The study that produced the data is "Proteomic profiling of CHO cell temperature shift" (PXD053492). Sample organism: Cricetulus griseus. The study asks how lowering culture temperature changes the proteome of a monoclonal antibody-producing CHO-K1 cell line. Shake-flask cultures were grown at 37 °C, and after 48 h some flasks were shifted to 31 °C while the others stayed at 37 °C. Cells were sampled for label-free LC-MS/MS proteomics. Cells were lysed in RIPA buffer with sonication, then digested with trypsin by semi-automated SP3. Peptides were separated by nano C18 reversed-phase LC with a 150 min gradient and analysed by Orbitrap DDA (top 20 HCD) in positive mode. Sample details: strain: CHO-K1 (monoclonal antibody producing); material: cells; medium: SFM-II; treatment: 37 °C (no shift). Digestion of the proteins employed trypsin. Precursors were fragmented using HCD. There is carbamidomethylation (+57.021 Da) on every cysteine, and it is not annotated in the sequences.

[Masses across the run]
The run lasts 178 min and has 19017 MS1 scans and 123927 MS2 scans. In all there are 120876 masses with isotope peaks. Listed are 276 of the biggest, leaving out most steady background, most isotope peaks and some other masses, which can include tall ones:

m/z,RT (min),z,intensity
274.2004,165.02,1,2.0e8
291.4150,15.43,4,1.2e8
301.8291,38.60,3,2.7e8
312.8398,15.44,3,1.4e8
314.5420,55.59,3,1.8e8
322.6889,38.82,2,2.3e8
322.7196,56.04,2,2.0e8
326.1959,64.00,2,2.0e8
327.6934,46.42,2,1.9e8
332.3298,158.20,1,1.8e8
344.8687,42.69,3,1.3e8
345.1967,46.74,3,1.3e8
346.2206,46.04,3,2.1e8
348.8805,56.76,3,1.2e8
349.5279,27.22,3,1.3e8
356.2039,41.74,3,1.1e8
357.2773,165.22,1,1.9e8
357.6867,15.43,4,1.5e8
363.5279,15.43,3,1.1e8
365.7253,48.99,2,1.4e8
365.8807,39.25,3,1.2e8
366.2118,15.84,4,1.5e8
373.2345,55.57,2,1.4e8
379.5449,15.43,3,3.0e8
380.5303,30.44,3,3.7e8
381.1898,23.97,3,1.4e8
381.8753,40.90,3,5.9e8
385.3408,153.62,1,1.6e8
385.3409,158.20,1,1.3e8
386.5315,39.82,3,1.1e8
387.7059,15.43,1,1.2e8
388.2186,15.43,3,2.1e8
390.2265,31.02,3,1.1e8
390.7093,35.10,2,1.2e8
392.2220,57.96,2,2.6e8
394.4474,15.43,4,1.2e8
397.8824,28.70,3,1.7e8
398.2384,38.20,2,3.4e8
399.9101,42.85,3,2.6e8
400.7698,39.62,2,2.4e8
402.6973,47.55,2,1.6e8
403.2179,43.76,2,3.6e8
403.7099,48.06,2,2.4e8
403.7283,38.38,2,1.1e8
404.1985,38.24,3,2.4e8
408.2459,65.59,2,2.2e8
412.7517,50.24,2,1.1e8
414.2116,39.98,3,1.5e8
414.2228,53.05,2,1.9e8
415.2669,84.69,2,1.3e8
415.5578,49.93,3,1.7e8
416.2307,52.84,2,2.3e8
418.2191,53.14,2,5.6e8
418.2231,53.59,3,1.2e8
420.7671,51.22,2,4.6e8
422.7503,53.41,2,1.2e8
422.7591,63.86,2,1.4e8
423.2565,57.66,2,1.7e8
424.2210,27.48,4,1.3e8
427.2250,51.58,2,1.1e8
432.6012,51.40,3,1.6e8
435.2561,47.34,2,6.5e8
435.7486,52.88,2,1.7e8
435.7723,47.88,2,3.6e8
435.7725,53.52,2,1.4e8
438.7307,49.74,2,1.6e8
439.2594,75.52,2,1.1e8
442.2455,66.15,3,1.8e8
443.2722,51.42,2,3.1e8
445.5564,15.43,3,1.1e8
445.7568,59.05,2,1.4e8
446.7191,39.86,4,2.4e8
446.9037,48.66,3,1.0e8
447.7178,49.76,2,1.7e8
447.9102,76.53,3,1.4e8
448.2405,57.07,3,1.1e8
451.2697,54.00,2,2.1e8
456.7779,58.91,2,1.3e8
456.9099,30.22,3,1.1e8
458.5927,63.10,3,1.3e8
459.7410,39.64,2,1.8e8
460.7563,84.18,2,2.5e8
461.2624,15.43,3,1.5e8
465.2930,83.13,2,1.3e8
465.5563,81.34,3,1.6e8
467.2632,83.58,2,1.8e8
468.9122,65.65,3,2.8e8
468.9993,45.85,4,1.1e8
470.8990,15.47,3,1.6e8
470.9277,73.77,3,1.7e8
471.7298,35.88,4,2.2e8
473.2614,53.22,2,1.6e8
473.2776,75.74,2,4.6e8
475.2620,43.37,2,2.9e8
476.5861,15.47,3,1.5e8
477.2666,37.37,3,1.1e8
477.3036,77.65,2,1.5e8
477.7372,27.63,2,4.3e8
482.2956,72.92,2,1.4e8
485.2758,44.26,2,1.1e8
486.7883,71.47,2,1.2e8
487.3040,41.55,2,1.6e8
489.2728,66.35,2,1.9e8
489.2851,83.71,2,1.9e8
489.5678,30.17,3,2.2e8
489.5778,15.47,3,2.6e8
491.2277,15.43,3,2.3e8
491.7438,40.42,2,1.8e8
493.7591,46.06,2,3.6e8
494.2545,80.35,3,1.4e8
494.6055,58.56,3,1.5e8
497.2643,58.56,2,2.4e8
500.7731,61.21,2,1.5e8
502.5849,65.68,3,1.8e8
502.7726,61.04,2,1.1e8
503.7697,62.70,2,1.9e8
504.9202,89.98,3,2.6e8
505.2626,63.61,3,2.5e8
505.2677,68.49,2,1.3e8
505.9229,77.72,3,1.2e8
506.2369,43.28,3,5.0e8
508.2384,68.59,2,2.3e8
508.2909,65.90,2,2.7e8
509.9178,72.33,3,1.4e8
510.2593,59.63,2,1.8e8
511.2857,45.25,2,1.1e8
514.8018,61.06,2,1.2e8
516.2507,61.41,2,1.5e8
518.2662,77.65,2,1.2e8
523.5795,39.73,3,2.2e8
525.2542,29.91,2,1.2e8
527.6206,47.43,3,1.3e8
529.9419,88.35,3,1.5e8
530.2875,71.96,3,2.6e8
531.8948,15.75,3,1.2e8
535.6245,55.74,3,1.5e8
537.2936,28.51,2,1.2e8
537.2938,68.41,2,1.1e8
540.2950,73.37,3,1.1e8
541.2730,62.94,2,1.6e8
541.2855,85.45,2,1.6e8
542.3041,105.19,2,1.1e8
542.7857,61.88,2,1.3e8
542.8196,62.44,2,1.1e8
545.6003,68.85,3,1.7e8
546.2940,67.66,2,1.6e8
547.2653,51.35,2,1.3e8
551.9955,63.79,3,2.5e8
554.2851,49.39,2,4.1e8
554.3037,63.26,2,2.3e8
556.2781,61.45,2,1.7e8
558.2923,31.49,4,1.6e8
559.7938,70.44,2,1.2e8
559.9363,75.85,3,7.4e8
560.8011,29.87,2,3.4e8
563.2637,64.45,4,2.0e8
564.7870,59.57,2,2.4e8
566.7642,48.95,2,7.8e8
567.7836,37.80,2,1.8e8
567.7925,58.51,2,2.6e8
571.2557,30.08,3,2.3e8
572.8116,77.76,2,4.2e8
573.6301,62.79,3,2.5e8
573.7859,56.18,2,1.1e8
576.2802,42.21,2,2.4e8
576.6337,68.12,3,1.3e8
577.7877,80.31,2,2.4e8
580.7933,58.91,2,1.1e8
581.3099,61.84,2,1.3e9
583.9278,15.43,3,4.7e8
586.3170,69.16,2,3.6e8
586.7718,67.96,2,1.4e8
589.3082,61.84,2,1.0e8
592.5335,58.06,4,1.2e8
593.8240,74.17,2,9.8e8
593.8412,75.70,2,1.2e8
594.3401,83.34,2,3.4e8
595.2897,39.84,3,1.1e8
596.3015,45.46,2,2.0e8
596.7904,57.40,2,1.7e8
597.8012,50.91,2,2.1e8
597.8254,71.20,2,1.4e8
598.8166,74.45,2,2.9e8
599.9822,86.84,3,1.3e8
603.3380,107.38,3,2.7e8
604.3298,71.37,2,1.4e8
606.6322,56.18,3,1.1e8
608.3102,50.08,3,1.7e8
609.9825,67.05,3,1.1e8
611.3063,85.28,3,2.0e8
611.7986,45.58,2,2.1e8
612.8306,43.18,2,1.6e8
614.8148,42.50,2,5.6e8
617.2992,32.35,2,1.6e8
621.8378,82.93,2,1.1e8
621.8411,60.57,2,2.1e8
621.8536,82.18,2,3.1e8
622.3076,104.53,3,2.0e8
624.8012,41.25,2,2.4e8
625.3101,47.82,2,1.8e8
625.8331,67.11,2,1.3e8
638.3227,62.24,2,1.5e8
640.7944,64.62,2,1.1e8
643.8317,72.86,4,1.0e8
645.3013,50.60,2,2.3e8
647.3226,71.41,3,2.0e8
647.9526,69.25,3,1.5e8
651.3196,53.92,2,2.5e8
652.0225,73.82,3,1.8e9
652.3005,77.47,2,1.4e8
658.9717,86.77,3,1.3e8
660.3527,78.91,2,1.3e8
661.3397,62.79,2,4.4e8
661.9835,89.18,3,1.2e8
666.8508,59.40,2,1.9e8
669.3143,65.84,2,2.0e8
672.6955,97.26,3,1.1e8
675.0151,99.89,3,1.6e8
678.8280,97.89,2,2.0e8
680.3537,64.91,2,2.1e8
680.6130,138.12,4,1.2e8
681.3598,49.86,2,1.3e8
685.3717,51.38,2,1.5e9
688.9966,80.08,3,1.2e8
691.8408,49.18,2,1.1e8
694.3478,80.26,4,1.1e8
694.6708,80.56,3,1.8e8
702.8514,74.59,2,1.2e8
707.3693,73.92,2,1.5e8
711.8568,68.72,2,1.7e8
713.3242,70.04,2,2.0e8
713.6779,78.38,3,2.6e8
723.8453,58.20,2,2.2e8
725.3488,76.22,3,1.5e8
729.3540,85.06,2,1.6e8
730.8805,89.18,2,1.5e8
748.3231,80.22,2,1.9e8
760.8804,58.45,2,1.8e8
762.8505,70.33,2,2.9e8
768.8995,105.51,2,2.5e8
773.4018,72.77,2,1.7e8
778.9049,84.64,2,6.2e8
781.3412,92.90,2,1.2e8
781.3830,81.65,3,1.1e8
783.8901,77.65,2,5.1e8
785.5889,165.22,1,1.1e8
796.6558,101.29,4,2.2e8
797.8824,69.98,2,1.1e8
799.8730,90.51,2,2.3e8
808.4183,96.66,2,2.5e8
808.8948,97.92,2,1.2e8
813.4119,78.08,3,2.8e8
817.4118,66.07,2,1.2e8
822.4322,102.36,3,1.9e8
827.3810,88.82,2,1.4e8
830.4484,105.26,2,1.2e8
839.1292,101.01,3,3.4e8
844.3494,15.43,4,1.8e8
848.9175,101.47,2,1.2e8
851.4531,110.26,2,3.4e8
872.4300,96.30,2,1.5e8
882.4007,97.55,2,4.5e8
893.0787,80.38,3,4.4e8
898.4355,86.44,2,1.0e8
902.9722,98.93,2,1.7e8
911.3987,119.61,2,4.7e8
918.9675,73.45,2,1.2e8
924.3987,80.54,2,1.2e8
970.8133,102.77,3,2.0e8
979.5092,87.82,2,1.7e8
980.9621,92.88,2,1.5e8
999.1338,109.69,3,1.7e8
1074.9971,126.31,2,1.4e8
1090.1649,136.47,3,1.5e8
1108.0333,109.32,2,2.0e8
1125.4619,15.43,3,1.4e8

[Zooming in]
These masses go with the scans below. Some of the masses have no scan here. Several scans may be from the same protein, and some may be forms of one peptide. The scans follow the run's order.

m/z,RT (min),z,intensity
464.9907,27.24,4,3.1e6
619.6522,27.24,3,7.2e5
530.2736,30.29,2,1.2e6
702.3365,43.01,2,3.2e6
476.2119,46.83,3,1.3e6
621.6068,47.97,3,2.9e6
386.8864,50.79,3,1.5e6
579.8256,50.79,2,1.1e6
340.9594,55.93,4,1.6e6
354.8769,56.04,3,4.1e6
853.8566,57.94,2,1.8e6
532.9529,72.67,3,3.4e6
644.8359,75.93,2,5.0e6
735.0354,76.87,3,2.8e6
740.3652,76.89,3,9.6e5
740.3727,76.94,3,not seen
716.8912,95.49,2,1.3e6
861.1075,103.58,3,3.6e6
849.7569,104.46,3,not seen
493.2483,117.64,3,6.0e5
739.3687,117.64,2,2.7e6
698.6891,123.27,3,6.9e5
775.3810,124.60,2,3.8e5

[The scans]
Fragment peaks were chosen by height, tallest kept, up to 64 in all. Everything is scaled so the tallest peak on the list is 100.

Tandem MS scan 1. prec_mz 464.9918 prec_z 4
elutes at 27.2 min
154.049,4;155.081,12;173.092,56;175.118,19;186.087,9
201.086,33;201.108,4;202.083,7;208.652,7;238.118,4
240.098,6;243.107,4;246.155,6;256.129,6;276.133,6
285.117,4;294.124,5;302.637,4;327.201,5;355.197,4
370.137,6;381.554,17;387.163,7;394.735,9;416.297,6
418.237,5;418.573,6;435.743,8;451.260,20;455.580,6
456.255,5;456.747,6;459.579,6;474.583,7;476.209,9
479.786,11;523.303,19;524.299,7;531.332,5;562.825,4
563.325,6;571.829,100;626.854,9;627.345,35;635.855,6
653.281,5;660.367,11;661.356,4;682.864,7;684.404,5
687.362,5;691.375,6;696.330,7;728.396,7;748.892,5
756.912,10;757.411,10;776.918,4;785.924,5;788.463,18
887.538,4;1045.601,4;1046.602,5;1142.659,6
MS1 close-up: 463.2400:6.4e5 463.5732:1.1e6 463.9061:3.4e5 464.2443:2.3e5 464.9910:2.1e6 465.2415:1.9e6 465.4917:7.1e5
Fragment annotation: y1 (175.118), y3 (416.297), y3(2+) (208.652), y4 (531.332), y5 (660.367), y6 (788.463), y6(2+) (394.735), y7 (887.538), y8(2+) (479.786), y9 (1045.601), y9(2+) (523.303), y10 (1142.659), y10(2+) (571.829), y10(3+) (381.554), y11(2+) (635.855), y13(2+) (728.396), y14(2+) (756.912), b2 (201.086), y10-18(2+) (562.825), y10-17(2+) (563.325), y11-18(2+) (626.854), y11-17(2+) (627.345), y12-17(2+) (691.375), y15-17(2+) (776.918), a2 (173.092), internal GQ (186.087), internal SGG (202.083), internal PSA-18 (238.118), internal GGQ (243.107), internal PSA (256.129), internal PSAV (355.197), y14(2+) 13C (757.411), y9 13C (1046.602)
Top hit: AESGGGQQPSAVKEDLKR (99%)
Source protein: MICOS complex subunit MIC25 isoform X3 (Chchd6, A0A9J7GHU2)

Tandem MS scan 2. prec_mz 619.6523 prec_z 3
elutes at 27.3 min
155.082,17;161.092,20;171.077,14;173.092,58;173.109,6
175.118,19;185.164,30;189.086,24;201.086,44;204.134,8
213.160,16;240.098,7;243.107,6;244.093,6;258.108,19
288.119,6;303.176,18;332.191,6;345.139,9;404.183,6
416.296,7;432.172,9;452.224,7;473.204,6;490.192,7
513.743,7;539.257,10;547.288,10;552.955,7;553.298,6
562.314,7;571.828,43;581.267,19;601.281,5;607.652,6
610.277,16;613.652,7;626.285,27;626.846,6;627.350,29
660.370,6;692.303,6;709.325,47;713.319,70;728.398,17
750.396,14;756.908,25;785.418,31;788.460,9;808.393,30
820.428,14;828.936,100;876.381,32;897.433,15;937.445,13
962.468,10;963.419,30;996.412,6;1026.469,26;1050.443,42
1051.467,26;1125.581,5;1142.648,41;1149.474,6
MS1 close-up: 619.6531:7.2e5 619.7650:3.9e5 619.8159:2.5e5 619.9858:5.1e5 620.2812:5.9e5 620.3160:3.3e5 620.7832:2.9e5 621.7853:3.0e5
Same neutral mass as scan 1, at another charge and at about the same time. Shared peaks include that scan's y1, y3, y5, y6, y10, y10(2+), y13(2+) and y14(2+).
Fragment annotation: y1 (175.118), y3 (416.296), y5 (660.370), y6 (788.460), y10 (1142.648), y10(2+) (571.828), y13(2+) (728.398), y14(2+) (756.908), y15(2+) (785.418), y16(2+) (828.936), y16(3+) (552.955), b2 (201.086), b3 (288.119), b4 (345.139), y11-17(2+) (627.350), y16-17(2+) (820.428), a2 (173.092), prec-18(3+) (613.652), internal GGQ (243.107)
Top hit: AESGGGQQPSAVKEDLKR (99%)
Source protein: MICOS complex subunit MIC25 isoform X3 (Chchd6, A0A9J7GHU2)

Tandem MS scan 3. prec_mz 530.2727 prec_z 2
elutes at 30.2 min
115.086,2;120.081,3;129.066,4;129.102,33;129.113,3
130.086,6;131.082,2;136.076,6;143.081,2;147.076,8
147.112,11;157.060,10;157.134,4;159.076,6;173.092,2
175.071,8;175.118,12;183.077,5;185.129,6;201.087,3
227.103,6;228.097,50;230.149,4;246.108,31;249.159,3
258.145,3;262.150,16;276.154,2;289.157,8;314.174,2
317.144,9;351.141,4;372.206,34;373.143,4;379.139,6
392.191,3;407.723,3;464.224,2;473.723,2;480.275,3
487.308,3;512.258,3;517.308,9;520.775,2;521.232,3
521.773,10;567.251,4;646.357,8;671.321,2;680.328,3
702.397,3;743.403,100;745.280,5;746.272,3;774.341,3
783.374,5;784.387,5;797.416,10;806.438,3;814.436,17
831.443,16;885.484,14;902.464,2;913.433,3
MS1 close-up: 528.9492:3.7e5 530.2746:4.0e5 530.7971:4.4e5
Fragment annotation: y1 (175.118), y4 (517.308), y5 (646.357), y6 (743.403), y6(2+) (372.206), y7 (814.436), y7(2+) (407.723), y8 (885.484), b2 (175.071), b3 (246.108), b4 (317.144), y7-17 (797.416), b2-18 (157.060), b3-18 (228.097), a2 (147.076), internal AA-28 (115.086), internal SA-28 (131.082), internal AA (143.081), internal SA (159.076), internal PE (227.103), immonium R (129.113)
Top hit: SSAAPETLQR (99%)
Source protein: Threonine--tRNA ligase, mitochondrial (H671_1g2052, A0A061IL86)

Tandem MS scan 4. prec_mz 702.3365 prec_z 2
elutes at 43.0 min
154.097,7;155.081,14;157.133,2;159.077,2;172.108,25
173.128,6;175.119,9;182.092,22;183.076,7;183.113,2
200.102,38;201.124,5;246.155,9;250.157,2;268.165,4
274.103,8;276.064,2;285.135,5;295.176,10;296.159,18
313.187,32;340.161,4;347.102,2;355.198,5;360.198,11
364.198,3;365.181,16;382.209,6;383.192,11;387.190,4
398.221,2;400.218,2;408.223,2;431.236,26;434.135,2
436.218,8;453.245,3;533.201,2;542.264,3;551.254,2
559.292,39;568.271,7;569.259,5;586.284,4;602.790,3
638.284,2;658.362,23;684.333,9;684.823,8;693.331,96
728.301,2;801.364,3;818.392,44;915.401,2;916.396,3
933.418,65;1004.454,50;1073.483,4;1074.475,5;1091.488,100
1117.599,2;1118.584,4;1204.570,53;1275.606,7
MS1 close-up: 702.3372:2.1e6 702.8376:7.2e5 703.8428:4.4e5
Fragment annotation: y1 (175.119), y2 (246.155), y3 (360.198), y4 (431.236), y5 (559.292), y6 (658.362), y7 (818.392), y8 (933.418), y9 (1004.454), y10 (1091.488), y11 (1204.570), y11(2+) (602.790), y12 (1275.606), b2 (200.102), b3 (313.187), b4 (400.218), b6 (586.284), y5-17 (542.264), y7-17 (801.364), y8-18 (915.401), y8-17 (916.396), y10-18 (1073.483), b2-18 (182.092), b2-17 (183.076), b3-18 (295.176), b3-17 (296.159), b4-18 (382.209), b4-17 (383.192), b5-18 (453.245), b6-18 (568.271), b6-17 (569.259), b7-18 (728.301), a2 (172.108), prec-18(2+) (693.331), internal SA (159.077), internal LS-28 (173.128), internal LS-18 (183.113), internal LS (201.124), internal SAD (274.103), internal DC (276.064), internal ADC (347.102), internal SADC (434.135)
Top hit: QALSADCVQANAR (99%)
Source protein: Tyrosine--tRNA ligase (Yars2, A0A8C2MSX7)

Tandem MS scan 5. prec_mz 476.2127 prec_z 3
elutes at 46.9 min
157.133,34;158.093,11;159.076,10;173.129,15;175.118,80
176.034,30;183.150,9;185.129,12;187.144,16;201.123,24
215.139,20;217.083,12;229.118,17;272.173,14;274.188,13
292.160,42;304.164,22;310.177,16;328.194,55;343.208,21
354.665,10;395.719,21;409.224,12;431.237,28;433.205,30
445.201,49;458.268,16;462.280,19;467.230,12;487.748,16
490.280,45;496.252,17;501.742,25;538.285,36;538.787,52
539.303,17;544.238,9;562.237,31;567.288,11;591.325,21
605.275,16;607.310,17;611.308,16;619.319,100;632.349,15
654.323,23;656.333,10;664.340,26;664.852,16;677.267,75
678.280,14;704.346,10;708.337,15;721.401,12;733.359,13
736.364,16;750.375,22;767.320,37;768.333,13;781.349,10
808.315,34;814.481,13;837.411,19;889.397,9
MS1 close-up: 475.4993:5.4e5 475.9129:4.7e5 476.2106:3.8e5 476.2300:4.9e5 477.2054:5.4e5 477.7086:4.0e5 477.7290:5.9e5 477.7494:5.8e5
Fragment annotation: y1 (175.118), y2 (304.164), y3 (433.205), y4 (562.237), y5 (677.267), y6 (808.315), b3 (343.208), b4 (490.280), b5 (619.319), b6 (750.375), y1-17 (158.093), y4-18 (544.238), a4 (462.280), a5 (591.325)
Top hit: RVSFEMDEEER (99%)
Source protein: MICOS complex subunit MIC25 isoform X3 (Chchd6, A0A9J7GHU2)

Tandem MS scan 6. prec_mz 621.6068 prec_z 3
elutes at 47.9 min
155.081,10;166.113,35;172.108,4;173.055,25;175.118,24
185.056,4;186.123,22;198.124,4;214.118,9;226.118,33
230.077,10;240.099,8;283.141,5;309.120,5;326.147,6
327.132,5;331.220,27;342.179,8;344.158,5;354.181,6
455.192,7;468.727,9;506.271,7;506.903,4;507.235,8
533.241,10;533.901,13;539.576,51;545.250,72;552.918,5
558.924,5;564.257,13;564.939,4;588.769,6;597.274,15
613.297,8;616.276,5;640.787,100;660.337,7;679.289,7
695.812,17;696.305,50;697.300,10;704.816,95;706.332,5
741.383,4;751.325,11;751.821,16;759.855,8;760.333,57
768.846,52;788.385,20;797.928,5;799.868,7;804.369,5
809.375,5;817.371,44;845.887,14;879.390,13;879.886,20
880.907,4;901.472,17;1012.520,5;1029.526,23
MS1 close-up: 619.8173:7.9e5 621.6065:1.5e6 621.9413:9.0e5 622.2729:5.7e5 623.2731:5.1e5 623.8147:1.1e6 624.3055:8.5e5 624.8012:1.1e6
Fragment annotation: y1 (175.118), y2 (331.220), y2(2+) (166.113), y7(2+) (468.727), y8(2+) (533.241), y9(2+) (597.274), y10(2+) (640.787), y11(2+) (704.816), y12(2+) (768.846), y13(2+) (817.371), y13(3+) (545.250), y14(2+) (845.887), y14(3+) (564.257), b2 (173.055), b3 (230.077), b4 (327.132), b5 (455.192), y11-18(2+) (695.812), y11-17(2+) (696.305), y12-17(2+) (760.333), b4-18 (309.120), internal GP (155.081), internal PQ-28 (198.124), internal PQ (226.118), internal GPQ (283.141), internal QQS-18 (326.147), internal QQS (344.158)
Top hit: DGGPQQSQEMMEVDRR (99%)
Source protein: Protein phosphatase 1 regulatory subunit 7 (Ppp1r7, A0A8C2LDW2)

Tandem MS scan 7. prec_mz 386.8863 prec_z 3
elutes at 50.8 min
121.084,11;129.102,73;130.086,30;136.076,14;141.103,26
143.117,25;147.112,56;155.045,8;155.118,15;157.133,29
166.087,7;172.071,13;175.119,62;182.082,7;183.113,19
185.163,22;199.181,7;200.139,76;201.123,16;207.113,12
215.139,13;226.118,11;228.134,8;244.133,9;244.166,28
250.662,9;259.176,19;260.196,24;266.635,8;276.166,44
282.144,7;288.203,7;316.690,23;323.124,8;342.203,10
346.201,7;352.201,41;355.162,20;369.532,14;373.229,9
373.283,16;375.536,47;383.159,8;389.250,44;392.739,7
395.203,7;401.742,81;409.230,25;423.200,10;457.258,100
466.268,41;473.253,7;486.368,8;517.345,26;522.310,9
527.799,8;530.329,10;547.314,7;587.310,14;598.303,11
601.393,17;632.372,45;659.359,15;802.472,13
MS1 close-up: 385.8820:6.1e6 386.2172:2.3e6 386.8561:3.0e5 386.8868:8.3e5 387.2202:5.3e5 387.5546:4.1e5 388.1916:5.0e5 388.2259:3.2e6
Fragment annotation: y1 (175.119), y2 (276.166), y3 (389.250), y4 (517.345), y4(2+) (259.176), y5 (632.372), y5(2+) (316.690), y6(2+) (373.229), y7 (802.472), y7(2+) (401.742), y8(2+) (466.268), b2 (228.134), y4-17(2+) (250.662), y7-18(2+) (392.739), y8-18(2+) (457.258), a2 (200.139), internal LT (215.139)
Top hit: NIEGIDKLTR (99%)
Source protein: Protein phosphatase 1 regulatory subunit 7 (Ppp1r7, A0A8C2LDW2)

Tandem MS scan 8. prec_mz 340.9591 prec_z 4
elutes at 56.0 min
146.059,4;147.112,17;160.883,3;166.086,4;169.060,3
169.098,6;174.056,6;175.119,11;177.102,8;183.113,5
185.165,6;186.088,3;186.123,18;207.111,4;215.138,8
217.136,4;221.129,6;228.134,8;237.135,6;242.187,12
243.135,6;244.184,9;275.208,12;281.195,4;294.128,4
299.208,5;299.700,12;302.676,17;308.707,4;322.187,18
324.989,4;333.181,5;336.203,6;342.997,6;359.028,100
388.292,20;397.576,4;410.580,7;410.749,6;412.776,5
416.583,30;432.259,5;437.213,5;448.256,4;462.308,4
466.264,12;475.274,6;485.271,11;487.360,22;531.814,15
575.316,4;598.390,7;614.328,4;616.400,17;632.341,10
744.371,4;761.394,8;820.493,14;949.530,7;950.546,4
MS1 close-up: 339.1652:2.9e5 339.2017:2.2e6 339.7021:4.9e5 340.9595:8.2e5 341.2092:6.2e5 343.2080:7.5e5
Fragment annotation: y1 (147.112), y2 (275.208), y3 (388.292), y4 (487.360), y4(2+) (244.184), y5 (616.400), y5(2+) (308.707), y7 (820.493), y7(2+) (410.749), y8 (949.530), y8(2+) (475.274), y9(2+) (531.814), y10(3+) (397.576), y11(3+) (416.583), b3 (299.208), y5-18 (598.390), y5-18(2+) (299.700), y8-18(2+) (466.264), b3-18 (281.195)
Top hit: IGKIEGFEVLKK (99%)
Source protein: Protein phosphatase 1 regulatory subunit 7 (Ppp1r7, A0A8C2LDW2)

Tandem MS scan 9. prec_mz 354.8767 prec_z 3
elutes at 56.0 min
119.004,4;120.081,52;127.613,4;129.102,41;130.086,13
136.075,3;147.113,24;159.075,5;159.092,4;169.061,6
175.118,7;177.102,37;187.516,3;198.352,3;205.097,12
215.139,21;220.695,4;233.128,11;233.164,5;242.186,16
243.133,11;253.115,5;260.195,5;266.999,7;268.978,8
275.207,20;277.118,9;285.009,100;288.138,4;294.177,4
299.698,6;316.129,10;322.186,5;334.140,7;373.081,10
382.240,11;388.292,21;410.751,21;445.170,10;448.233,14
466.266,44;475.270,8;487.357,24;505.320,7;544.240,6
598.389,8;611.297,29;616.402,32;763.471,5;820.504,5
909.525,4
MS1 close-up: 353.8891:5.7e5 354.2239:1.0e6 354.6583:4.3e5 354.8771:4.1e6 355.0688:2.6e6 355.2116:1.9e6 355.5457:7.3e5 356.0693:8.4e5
Relative to scan 8, the neutral mass is about 298.20 Da lighter. The peaks in common include that scan's y1, y2, y3, y4, y5, y7(2+) and y8(2+).
Fragment annotation: y1 (147.113), y2 (275.207), y3 (388.292), y4 (487.357), y5 (616.402), y6 (763.471), y6(2+) (382.240), y7(2+) (410.751), y8(2+) (475.270), b2 (243.133), y1-18 (129.102), y1-17 (130.086), y5-18 (598.389), y5-18(2+) (299.698), y8-18(2+) (466.266), a2 (215.139), internal GF-28 (177.102), internal GF (205.097), internal LK (242.186), internal FE (277.118), internal EGF-18 (316.129), internal EGF (334.140), immonium F (120.081)
Top hit: IEGFEVLKK (99%)
Source protein: Protein phosphatase 1 regulatory subunit 7 (Ppp1r7, A0A8C2LDW2)

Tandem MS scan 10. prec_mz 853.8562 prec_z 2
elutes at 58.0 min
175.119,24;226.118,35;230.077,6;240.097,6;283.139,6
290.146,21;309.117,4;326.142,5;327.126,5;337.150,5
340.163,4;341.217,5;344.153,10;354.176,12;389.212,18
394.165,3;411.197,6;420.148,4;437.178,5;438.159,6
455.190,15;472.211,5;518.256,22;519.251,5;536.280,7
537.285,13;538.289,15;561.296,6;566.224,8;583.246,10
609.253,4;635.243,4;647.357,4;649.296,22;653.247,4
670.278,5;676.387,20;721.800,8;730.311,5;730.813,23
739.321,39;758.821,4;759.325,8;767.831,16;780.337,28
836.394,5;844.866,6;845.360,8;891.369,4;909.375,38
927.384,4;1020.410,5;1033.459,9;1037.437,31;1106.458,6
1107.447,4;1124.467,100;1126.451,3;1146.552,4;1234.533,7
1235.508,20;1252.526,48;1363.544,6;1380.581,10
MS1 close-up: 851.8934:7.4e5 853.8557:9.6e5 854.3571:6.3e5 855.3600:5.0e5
Compared with scan 6, the neutral mass is about 156.10 Da lighter. The peaks in common include that scan's b3, b4, b5 and y1. Moved by the same mass, divided by the ion's charge: scan 6's y13(2+) to 739.321 (y12(2+) here), y14(2+) to 767.831 (y13(2+) here).
Fragment annotation: y1 (175.119), y2 (290.146), y3 (389.212), y4 (518.256), y5 (649.296), y6 (780.337), y7 (909.375), y8 (1037.437), y9 (1124.467), y10 (1252.526), y11 (1380.581), y12(2+) (739.321), y13(2+) (767.831), b3 (230.077), b4 (327.126), b5 (455.190), b6 (583.246), b7 (670.278), b9 (927.384), y7-18 (891.369), y8-17 (1020.410), y9-18 (1106.458), y9-17 (1107.447), y10-17 (1235.508), y12-18(2+) (730.311), y12-17(2+) (730.813), y13-18(2+) (758.821), y13-17(2+) (759.325), b4-18 (309.117), b5-18 (437.178), b5-17 (438.159), b6-17 (566.224), b7-17 (653.247), internal PQ (226.118), internal GPQ (283.139), internal GGPQ (340.163), internal QQS (344.153), internal PQQ (354.176), internal GPQQ (411.197), internal QQSQ (472.211)
Top hit: DGGPQQSQEMMEVDR (99%)
Source protein: Protein phosphatase 1 regulatory subunit 7 (Ppp1r7, A0A8C2LDW2)

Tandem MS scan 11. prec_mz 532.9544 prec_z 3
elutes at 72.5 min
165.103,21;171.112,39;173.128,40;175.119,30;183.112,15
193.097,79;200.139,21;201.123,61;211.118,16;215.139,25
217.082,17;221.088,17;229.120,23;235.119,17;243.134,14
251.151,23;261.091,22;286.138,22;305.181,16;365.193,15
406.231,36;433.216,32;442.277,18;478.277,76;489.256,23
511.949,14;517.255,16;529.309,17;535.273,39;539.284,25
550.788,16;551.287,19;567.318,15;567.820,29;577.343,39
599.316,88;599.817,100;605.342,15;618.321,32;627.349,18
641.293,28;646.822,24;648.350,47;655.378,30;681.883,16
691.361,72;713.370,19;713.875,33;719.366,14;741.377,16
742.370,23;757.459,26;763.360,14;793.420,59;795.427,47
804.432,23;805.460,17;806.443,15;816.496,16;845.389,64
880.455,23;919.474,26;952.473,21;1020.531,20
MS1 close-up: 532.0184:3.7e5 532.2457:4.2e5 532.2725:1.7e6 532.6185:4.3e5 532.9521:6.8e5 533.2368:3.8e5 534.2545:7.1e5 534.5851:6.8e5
Fragment annotation: y6 (691.361), y8 (919.474), y9 (1020.531), b2 (251.151), b4 (365.193), b5 (478.277), b6 (577.343), b8 (793.420), y10-18(2+) (551.287)
Top hit: HIGGIVTDLSEQSLK (99%)
Source protein: Protein phosphatase 1 regulatory subunit 7 (Ppp1r7, A0A8C2LDW2)

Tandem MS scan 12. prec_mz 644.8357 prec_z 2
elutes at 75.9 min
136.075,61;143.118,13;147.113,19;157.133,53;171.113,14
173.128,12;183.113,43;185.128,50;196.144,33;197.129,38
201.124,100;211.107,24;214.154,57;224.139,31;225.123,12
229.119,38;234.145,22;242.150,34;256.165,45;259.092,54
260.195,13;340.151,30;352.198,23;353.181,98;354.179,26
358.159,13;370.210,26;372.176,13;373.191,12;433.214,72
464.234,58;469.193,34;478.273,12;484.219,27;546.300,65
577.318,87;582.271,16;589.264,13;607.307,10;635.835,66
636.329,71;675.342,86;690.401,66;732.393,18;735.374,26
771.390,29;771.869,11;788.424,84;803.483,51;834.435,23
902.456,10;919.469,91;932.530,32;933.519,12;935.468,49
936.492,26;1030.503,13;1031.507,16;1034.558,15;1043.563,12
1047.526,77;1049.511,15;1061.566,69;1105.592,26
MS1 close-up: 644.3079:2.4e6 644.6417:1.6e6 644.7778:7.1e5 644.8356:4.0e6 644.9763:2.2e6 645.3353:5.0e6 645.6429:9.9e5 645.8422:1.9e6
Fragment annotation: y4 (433.214), y5 (546.300), y6 (675.342), y7 (788.424), y8 (919.469), y9 (1047.526), b2 (242.150), b3 (370.210), y9-17 (1030.503), b2-18 (224.139), b2-17 (225.123), b3-18 (352.198), b3-17 (353.181), b4-17 (484.219), a2 (214.154), prec-18(2+) (635.835), prec-17(2+) (636.329), internal LG-28 (143.118), internal LG (171.113), internal LQM (373.191), y9-17 13C (1031.507)
Top hit: QLQMLELGSNR (99%)
Source protein: Protein phosphatase 1 regulatory subunit 7 (Ppp1r7, A0A8C2LDW2)
Looks chimeric with: EVEELILTESK [z=2] - y1 (147.113), b2 (229.119), y2 (234.145), b3 (358.159), y4 (464.234), y5 (577.318), y6 (690.401), y7 (803.483), y8 (932.530)

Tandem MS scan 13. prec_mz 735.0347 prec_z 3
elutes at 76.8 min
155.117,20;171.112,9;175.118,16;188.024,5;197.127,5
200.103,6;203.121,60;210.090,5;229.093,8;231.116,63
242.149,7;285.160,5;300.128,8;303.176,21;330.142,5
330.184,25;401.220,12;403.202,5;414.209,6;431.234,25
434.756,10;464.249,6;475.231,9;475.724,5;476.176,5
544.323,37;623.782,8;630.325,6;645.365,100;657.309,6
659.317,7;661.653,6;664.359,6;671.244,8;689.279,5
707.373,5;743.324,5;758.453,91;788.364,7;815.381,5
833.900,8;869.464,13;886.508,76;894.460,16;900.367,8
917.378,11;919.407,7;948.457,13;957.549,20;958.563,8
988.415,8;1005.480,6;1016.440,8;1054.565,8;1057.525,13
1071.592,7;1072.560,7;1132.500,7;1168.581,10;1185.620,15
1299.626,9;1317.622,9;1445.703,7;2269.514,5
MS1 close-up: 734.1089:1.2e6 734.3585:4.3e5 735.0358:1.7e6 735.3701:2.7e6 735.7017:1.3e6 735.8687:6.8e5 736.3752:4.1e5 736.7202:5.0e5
Fragment annotation: y1 (175.118), y2 (303.176), y3 (431.234), y4 (544.323), y5 (645.365), y6 (758.453), y7 (886.508), y8 (957.549), y9 (1071.592), y10 (1185.620), y12 (1445.703), b2 (231.116), b3 (330.184), b4 (401.220), b6 (630.325), b10 (1132.500), y3-17 (414.209), y7-18(2+) (434.756), y9-17 (1054.565), y11-17 (1299.626), a2 (203.121), internal VA (171.112), internal AQ (200.103), internal NN (229.093), internal QL (242.149), internal NNA (300.128), internal MVAT (403.202)
Top hit: VMVATQQEMNNAQLTLQQR (99%)
Source protein: NADH dehydrogenase [ubiquinone] 1 beta subcomplex subunit 7 (Ndufb7, G3HD23)

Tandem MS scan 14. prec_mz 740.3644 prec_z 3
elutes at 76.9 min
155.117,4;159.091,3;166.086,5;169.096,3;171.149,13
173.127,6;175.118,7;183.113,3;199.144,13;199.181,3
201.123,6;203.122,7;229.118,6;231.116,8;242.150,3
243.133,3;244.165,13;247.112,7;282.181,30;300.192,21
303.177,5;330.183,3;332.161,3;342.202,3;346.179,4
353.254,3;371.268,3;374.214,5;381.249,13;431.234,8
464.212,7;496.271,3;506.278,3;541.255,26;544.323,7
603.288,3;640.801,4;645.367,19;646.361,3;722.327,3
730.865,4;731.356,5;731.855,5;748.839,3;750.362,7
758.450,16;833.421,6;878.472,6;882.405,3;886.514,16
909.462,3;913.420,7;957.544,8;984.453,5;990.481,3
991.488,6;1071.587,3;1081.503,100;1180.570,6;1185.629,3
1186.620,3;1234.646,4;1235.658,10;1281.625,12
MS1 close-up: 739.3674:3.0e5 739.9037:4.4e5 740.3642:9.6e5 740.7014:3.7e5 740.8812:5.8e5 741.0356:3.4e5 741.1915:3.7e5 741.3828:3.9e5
Compared with scan 13, this peptide measures about 15.99 Da heavier. Shared peaks include that scan's y3, y4, y5, y6, y7, y8, y9 and y10.
Fragment annotation: y1 (175.118), y2 (303.177), y3 (431.234), y4 (544.323), y5 (645.367), y6 (758.450), y7 (886.514), y8 (957.544), y9 (1071.587), y10 (1185.629), y12(2+) (731.356), b2 (231.116), b3 (330.183), a2 (203.122), y12(2+) 13C (731.855)
Top hit: VMVATQQEM[+15.9949]NNAQLTLQQR (85%); or VM[+15.9949]VATQQEMNNAQLTLQQR (15%)
Source protein: NADH dehydrogenase [ubiquinone] 1 beta subcomplex subunit 7 (Ndufb7, G3HD23)

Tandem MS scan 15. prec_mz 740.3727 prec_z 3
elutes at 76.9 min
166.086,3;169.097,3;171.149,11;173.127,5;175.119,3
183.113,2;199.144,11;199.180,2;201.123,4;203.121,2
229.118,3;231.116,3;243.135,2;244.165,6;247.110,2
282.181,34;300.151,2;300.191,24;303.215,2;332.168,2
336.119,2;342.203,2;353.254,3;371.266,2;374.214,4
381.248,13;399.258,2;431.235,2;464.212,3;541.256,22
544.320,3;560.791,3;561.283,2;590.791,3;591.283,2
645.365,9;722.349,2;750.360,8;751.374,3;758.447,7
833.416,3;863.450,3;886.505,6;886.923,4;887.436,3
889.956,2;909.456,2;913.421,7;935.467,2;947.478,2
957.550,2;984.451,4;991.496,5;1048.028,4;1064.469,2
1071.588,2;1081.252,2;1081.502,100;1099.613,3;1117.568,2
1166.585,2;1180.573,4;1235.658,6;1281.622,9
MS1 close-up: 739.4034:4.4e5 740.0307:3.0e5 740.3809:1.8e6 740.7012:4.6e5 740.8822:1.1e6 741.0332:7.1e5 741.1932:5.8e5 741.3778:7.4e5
Same precursor as scan 14 and at about the same time. Shared peaks include scan 14's y1, y3, y4, y5, y6, y7, y8 and y9.
Fragment annotation: y1 (175.119), y3 (431.235), y4 (544.320), y5 (645.365), y6 (758.447), y7 (886.505), y8 (957.550), y9 (1071.588), b2 (231.116), b8 (887.436), y12-18(2+) (722.349), a2 (203.121)
Top hit: VMVATQQEM[+15.9949]NNAQLTLQQR (80%); or VM[+15.9949]VATQQEMNNAQLTLQQR (10%)
Source protein: NADH dehydrogenase [ubiquinone] 1 beta subcomplex subunit 7 (Ndufb7, G3HD23)

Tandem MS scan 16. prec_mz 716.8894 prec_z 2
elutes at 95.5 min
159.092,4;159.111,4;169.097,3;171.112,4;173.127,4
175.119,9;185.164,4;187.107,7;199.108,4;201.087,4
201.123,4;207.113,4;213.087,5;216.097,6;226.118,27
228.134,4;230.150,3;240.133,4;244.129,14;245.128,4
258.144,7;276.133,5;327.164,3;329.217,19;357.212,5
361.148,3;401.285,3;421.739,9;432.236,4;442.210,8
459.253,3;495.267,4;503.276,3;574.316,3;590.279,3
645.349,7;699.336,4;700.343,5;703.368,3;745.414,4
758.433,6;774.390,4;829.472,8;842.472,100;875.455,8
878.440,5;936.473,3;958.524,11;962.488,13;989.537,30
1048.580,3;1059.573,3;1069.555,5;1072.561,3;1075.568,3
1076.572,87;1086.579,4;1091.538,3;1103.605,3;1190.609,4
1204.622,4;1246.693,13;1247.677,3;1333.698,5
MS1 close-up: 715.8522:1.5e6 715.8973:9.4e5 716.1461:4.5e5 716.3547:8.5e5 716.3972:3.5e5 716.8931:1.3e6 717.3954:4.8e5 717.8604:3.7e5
Fragment annotation: y1 (175.119), y3 (401.285), y6 (745.414), y7 (842.472), y7(2+) (421.739), y8 (989.537), y8(2+) (495.267), y9 (1076.572), y11 (1246.693), y12 (1333.698), b2 (187.107), b3 (244.129), b4 (357.212), b2-18 (169.097), b3-18 (226.118), a2 (159.111), a4 (329.217), internal GI (171.112), internal IS-28 (173.127), internal IS (201.123), internal NT (216.097), internal SGI-18 (240.133), internal FP (245.128), internal SGI (258.144)
Top hit: VSGISFPNTELLR (99%)
Source protein: Threonine--tRNA ligase, mitochondrial (H671_1g2052, A0A061IL86)

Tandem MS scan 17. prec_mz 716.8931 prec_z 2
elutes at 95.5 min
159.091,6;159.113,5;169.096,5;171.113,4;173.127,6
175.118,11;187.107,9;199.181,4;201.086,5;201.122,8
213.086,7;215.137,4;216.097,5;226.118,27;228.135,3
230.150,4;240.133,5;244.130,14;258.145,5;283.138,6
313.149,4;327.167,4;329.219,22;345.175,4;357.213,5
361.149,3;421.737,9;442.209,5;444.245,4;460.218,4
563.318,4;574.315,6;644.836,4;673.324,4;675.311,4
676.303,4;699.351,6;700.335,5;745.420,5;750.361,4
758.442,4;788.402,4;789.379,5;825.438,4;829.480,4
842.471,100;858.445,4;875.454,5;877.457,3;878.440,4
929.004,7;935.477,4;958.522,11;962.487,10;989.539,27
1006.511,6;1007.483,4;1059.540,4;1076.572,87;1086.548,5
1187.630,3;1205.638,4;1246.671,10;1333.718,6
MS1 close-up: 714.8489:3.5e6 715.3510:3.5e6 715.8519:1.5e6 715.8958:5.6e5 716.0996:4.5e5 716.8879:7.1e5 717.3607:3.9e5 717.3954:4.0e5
The same precursor as scan 16 and at about the same time. Shared peaks include that scan's y1, y6, y7, y7(2+), y8, y9, y11 and y12.
Fragment annotation: y1 (175.118), y6 (745.420), y7 (842.471), y7(2+) (421.737), y8 (989.539), y9 (1076.572), y11 (1246.671), y12 (1333.718), b2 (187.107), b3 (244.130), b4 (357.213), b5 (444.245), y7-17 (825.438), y9-17 (1059.540), b2-18 (169.096), b3-18 (226.118), a2 (159.113), a4 (329.219), internal GI (171.113), internal IS-28 (173.127), internal IS (201.122), internal NT (216.097), internal SGI-18 (240.133), internal SGI (258.145), internal PNT (313.149), internal SGIS (345.175), internal FPNT (460.218)
Top hit: VSGISFPNTELLR (99%)
Source protein: Threonine--tRNA ligase, mitochondrial (H671_1g2052, A0A061IL86)

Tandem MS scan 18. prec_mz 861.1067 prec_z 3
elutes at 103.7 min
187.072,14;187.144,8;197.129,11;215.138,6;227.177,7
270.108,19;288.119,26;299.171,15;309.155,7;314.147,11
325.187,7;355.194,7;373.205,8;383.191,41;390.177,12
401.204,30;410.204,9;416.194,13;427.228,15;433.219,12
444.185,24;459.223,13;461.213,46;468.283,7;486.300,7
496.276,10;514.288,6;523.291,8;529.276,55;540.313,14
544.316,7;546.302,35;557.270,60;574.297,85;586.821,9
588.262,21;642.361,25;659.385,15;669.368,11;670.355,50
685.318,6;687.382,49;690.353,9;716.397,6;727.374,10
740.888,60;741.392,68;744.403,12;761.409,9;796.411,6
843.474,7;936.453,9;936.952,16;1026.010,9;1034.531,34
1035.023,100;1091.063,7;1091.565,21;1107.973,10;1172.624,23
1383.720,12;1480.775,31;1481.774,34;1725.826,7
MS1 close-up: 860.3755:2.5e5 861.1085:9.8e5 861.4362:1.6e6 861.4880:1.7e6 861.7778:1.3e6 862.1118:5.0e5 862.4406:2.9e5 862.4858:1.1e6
Fragment annotation: y6 (761.409), y10 (1172.624), y10(2+) (586.821), y12 (1383.720), y13 (1480.775), y13(2+) (740.888), y16(2+) (936.453), y18(2+) (1034.531), y19(2+) (1091.063), b2 (187.072), b3 (288.119), b4 (401.204), b5 (514.288), y4-17 (486.300), y14-18(2+) (796.411), y18-17(2+) (1026.010), b3-18 (270.108), b4-18 (383.191), b5-18 (496.276), a4 (373.205), internal PPN (309.155), internal PNPT (410.204), internal PVFD (459.223), internal PVFDE (588.262), internal PVFDEP (685.318), y13(2+) 13C (741.392), y16(2+) 13C (936.952), y13 13C (1481.774)
Top hit: GETILPVFDEPPNPTNVEESLKR (90%)
Source protein: Tropomodulin 3 (Tmod3, A0A8C2M4F0)

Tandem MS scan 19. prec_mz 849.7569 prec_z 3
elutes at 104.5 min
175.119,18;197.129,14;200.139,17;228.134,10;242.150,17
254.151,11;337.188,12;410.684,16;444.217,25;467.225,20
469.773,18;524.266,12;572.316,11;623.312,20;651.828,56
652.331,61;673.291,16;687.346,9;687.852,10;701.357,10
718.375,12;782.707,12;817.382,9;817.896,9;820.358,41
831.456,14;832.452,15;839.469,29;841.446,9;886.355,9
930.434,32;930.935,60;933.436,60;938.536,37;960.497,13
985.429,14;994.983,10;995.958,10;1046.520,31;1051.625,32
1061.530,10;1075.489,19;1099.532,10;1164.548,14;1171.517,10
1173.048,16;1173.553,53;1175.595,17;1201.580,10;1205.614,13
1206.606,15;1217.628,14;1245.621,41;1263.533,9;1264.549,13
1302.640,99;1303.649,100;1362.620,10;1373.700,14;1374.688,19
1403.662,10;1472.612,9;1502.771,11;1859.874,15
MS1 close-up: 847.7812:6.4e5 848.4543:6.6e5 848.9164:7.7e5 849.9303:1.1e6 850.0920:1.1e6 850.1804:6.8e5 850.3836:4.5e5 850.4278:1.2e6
Fragment annotation: y1 (175.119), y6 (718.375), y7 (831.456), y8 (960.497), y9 (1061.530), y11 (1205.614), y12 (1302.640), y12(2+) (651.828), y13 (1373.700), y13(2+) (687.346), b6 (673.291), b7 (820.358), b7(2+) (410.684), b8 (933.436), b8(2+) (467.225), b9 (1046.520), b11 (1245.621), b11(2+) (623.312), y6-17 (701.357), a11 (1217.628), y12(2+) 13C (652.331), y13(2+) 13C (687.852), y7 13C (832.452), y12 13C (1303.649)
Top hit: RGDESQFLLQAPGSTELEELTAR (99%)
Source protein: Cilia and flagella associate protien 298 (Cfap298, A0A8C2MA40)

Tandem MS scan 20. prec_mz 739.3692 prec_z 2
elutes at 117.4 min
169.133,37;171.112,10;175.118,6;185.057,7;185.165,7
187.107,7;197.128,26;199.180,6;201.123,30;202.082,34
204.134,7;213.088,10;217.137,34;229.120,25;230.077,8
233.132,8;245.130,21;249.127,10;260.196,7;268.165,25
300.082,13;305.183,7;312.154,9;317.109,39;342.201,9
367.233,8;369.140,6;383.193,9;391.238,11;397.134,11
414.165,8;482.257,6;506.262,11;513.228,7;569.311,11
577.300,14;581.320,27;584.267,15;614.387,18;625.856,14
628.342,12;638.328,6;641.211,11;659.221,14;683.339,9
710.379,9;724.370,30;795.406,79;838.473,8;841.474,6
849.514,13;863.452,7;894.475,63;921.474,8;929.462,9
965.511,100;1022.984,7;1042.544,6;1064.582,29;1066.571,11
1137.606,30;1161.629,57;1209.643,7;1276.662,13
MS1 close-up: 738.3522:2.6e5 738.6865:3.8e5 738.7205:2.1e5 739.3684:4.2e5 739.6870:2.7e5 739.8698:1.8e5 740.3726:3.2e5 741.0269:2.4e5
Fragment annotation: y2 (260.196), y3 (391.238), y4 (506.262), y5 (577.300), y6 (724.370), y7 (795.406), y8 (894.475), y9 (965.511), y10 (1064.582), y11 (1161.629), y11(2+) (581.320), y12 (1276.662), b2 (202.082), b3 (317.109), b4 (414.165), b5 (513.228), b6 (584.267), b7 (683.339), b2-17 (185.057), b3-17 (300.082), b4-17 (397.134), internal PV-28 (169.133), internal VA (171.112), internal PV (197.128), internal DP (213.088), internal ML-28 (217.137), internal ND (230.077), internal ML (245.130), internal PVA (268.165), internal DPV (312.154), internal PVAV (367.233), internal DPVA (383.193)
Top hit: SNDPVAVAFADMLK (99%)
Source protein: Tropomodulin 3 (Tmod3, A0A8C2M4F0)

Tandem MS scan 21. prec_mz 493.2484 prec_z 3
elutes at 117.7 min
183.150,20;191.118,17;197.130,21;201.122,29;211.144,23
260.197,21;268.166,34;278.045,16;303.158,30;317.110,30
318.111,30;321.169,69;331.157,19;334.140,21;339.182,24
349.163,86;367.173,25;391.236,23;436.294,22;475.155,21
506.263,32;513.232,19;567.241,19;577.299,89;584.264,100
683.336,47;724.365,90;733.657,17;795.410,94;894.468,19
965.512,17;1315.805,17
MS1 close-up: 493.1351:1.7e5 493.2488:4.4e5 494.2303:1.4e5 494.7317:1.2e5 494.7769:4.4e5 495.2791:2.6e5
Same neutral mass as scan 20, at another charge and at about the same time. Recurring here: that scan's y2, y3, y4, y5, y6, y7, y8 and y9.
Fragment annotation: y2 (260.197), y3 (391.236), y4 (506.263), y5 (577.299), y6 (724.365), y7 (795.410), y8 (894.468), y9 (965.512), b3 (317.110), b5 (513.232), b6 (584.264), b7 (683.336), b6-17 (567.241), internal PV (197.130), internal PVA (268.166), internal ADM (318.111), internal FAD (334.140)
Top hit: SNDPVAVAFADMLK (99%)
Source protein: Tropomodulin 3 (Tmod3, A0A8C2M4F0)

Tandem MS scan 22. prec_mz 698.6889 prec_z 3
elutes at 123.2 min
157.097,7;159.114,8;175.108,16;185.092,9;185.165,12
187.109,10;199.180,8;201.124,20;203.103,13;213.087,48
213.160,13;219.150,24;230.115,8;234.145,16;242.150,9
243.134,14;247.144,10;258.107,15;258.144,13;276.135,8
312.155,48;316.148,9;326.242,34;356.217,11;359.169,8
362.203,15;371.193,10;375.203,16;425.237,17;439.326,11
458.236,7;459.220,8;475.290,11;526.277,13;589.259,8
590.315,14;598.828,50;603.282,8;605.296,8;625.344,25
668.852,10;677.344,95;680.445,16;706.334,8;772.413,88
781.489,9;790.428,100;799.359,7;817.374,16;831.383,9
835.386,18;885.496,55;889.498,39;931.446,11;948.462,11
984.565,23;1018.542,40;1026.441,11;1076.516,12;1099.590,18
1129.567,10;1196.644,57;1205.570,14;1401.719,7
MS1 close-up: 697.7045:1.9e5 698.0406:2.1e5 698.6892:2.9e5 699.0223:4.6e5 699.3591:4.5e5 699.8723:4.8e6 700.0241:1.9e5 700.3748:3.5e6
Fragment annotation: y2 (234.145), y3 (362.203), y4 (475.290), y5 (590.315), y6 (677.344), y7 (790.428), y8 (889.498), y9 (1018.542), b2 (247.144), b3 (375.203), b5 (605.296), b6 (706.334), b7 (835.386), b8 (948.462), b9 (1076.516), b10 (1205.570), y7-18 (772.413), y10-17 (1129.567), b4-18 (458.236), b4-17 (459.220), b7-18 (817.374), b8-17 (931.446), a2 (219.150), internal VI-28 (185.165), internal IS (201.124), internal VI (213.160), internal QT (230.115), internal LQ (242.150), internal EL (243.134), internal QE (258.107), internal FQ (276.135), internal ISD (316.148), internal ELQ (371.193)
Top hit: VFQTETELQEVISDLQSK (99%)
Source protein: DNA repair protein RAD50 (Rad50, A0A9J7GEE0)

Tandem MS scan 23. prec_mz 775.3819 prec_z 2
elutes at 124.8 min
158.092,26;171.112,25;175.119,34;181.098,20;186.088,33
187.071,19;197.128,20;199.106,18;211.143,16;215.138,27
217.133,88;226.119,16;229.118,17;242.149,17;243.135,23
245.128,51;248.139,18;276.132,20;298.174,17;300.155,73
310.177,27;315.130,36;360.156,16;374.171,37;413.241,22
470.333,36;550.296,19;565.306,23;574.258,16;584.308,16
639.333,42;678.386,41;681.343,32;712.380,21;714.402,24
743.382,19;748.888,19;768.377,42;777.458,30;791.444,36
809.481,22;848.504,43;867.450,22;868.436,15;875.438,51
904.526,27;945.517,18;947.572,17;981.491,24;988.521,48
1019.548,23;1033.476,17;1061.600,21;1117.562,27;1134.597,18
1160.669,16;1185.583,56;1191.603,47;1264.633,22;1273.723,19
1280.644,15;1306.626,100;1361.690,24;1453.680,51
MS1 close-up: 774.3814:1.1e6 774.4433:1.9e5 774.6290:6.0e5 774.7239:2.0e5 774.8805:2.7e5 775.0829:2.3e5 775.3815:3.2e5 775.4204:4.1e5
Fragment annotation: y1 (175.119), y4 (584.308), y5 (712.380), y6 (875.438), y7 (988.521), y8 (1117.562), y9 (1264.633), y10 (1361.690), y10(2+) (681.343), y1-17 (158.092)
Top hit: TSPFELYQYFVR (99%)
Source protein: Tyrosine--tRNA ligase (Yars2, A0A8C2MSX7)
Looks chimeric with: LGEIVTTIPTIGFNVETVEYK [z=3] - b2 (171.112), b3 (300.155), y2 (310.177), b4 (413.241), y5 (639.333), b7 (714.402), y6 (768.377), y8 (981.491)

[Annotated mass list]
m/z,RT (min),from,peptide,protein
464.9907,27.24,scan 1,AESGGGQQPSAVKEDLKR,Chchd6
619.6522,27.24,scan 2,AESGGGQQPSAVKEDLKR,Chchd6
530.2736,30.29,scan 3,SSAAPETLQR,"Threonine--tRNA ligase, mitochondrial (A0A061IL86)"
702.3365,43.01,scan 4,QALSADCVQANAR,Yars2
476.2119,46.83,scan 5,RVSFEMDEEER,Chchd6
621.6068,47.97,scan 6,DGGPQQSQEMMEVDRR,Ppp1r7
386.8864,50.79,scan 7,NIEGIDKLTR,Ppp1r7
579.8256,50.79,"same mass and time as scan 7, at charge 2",NIEGIDKLTR,Ppp1r7
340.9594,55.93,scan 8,IGKIEGFEVLKK,Ppp1r7
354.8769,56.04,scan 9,IEGFEVLKK,Ppp1r7
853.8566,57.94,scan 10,DGGPQQSQEMMEVDR,Ppp1r7
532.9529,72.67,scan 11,HIGGIVTDLSEQSLK,Ppp1r7
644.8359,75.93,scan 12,QLQMLELGSNR,Ppp1r7
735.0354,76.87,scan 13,VMVATQQEMNNAQLTLQQR,Ndufb7
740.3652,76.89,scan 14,VMVATQQEM[+15.9949]NNAQLTLQQR (site uncertain),Ndufb7
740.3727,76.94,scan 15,VMVATQQEM[+15.9949]NNAQLTLQQR (site uncertain),Ndufb7
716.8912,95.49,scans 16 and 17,VSGISFPNTELLR,"Threonine--tRNA ligase, mitochondrial (A0A061IL86)"
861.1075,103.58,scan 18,GETILPVFDEPPNPTNVEESLKR,Tmod3
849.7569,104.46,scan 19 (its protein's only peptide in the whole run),RGDESQFLLQAPGSTELEELTAR,Cfap298 (rests on one peptide)
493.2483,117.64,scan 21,SNDPVAVAFADMLK,Tmod3
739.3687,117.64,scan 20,SNDPVAVAFADMLK,Tmod3
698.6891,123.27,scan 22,VFQTETELQEVISDLQSK,Rad50
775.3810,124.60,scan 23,TSPFELYQYFVR,Yars2

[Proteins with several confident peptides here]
- Scans 1, 2 and 5: 2 peptides of MICOS complex subunit MIC25 isoform X3 (Chchd6, A0A9J7GHU2). These scans cover residues 11-21 and 104-121 of its 276 residues.
- Scans 3, 16 and 17: 2 peptides of Threonine--tRNA ligase, mitochondrial (H671_1g2052, A0A061IL86). These scans cover residues 271-293 of its 751 residues.
- Scans 4 and 23: 2 peptides of Tyrosine--tRNA ligase (Yars2, A0A8C2MSX7). These scans cover residues 125-137 and 292-303 of its 472 residues.
- Scans 6, 7, 8, 9, 10, 11 and 12: 7 peptides of Protein phosphatase 1 regulatory subunit 7 (Ppp1r7, A0A8C2LDW2). These scans cover residues 6-21, 35-49, 89-100, 157-166 and 188-198 of its 361 residues.
- Scans 18, 20 and 21: 2 peptides of Tropomodulin 3 (Tmod3, A0A8C2M4F0). These scans cover residues 170-192 and 239-252 of its 352 residues.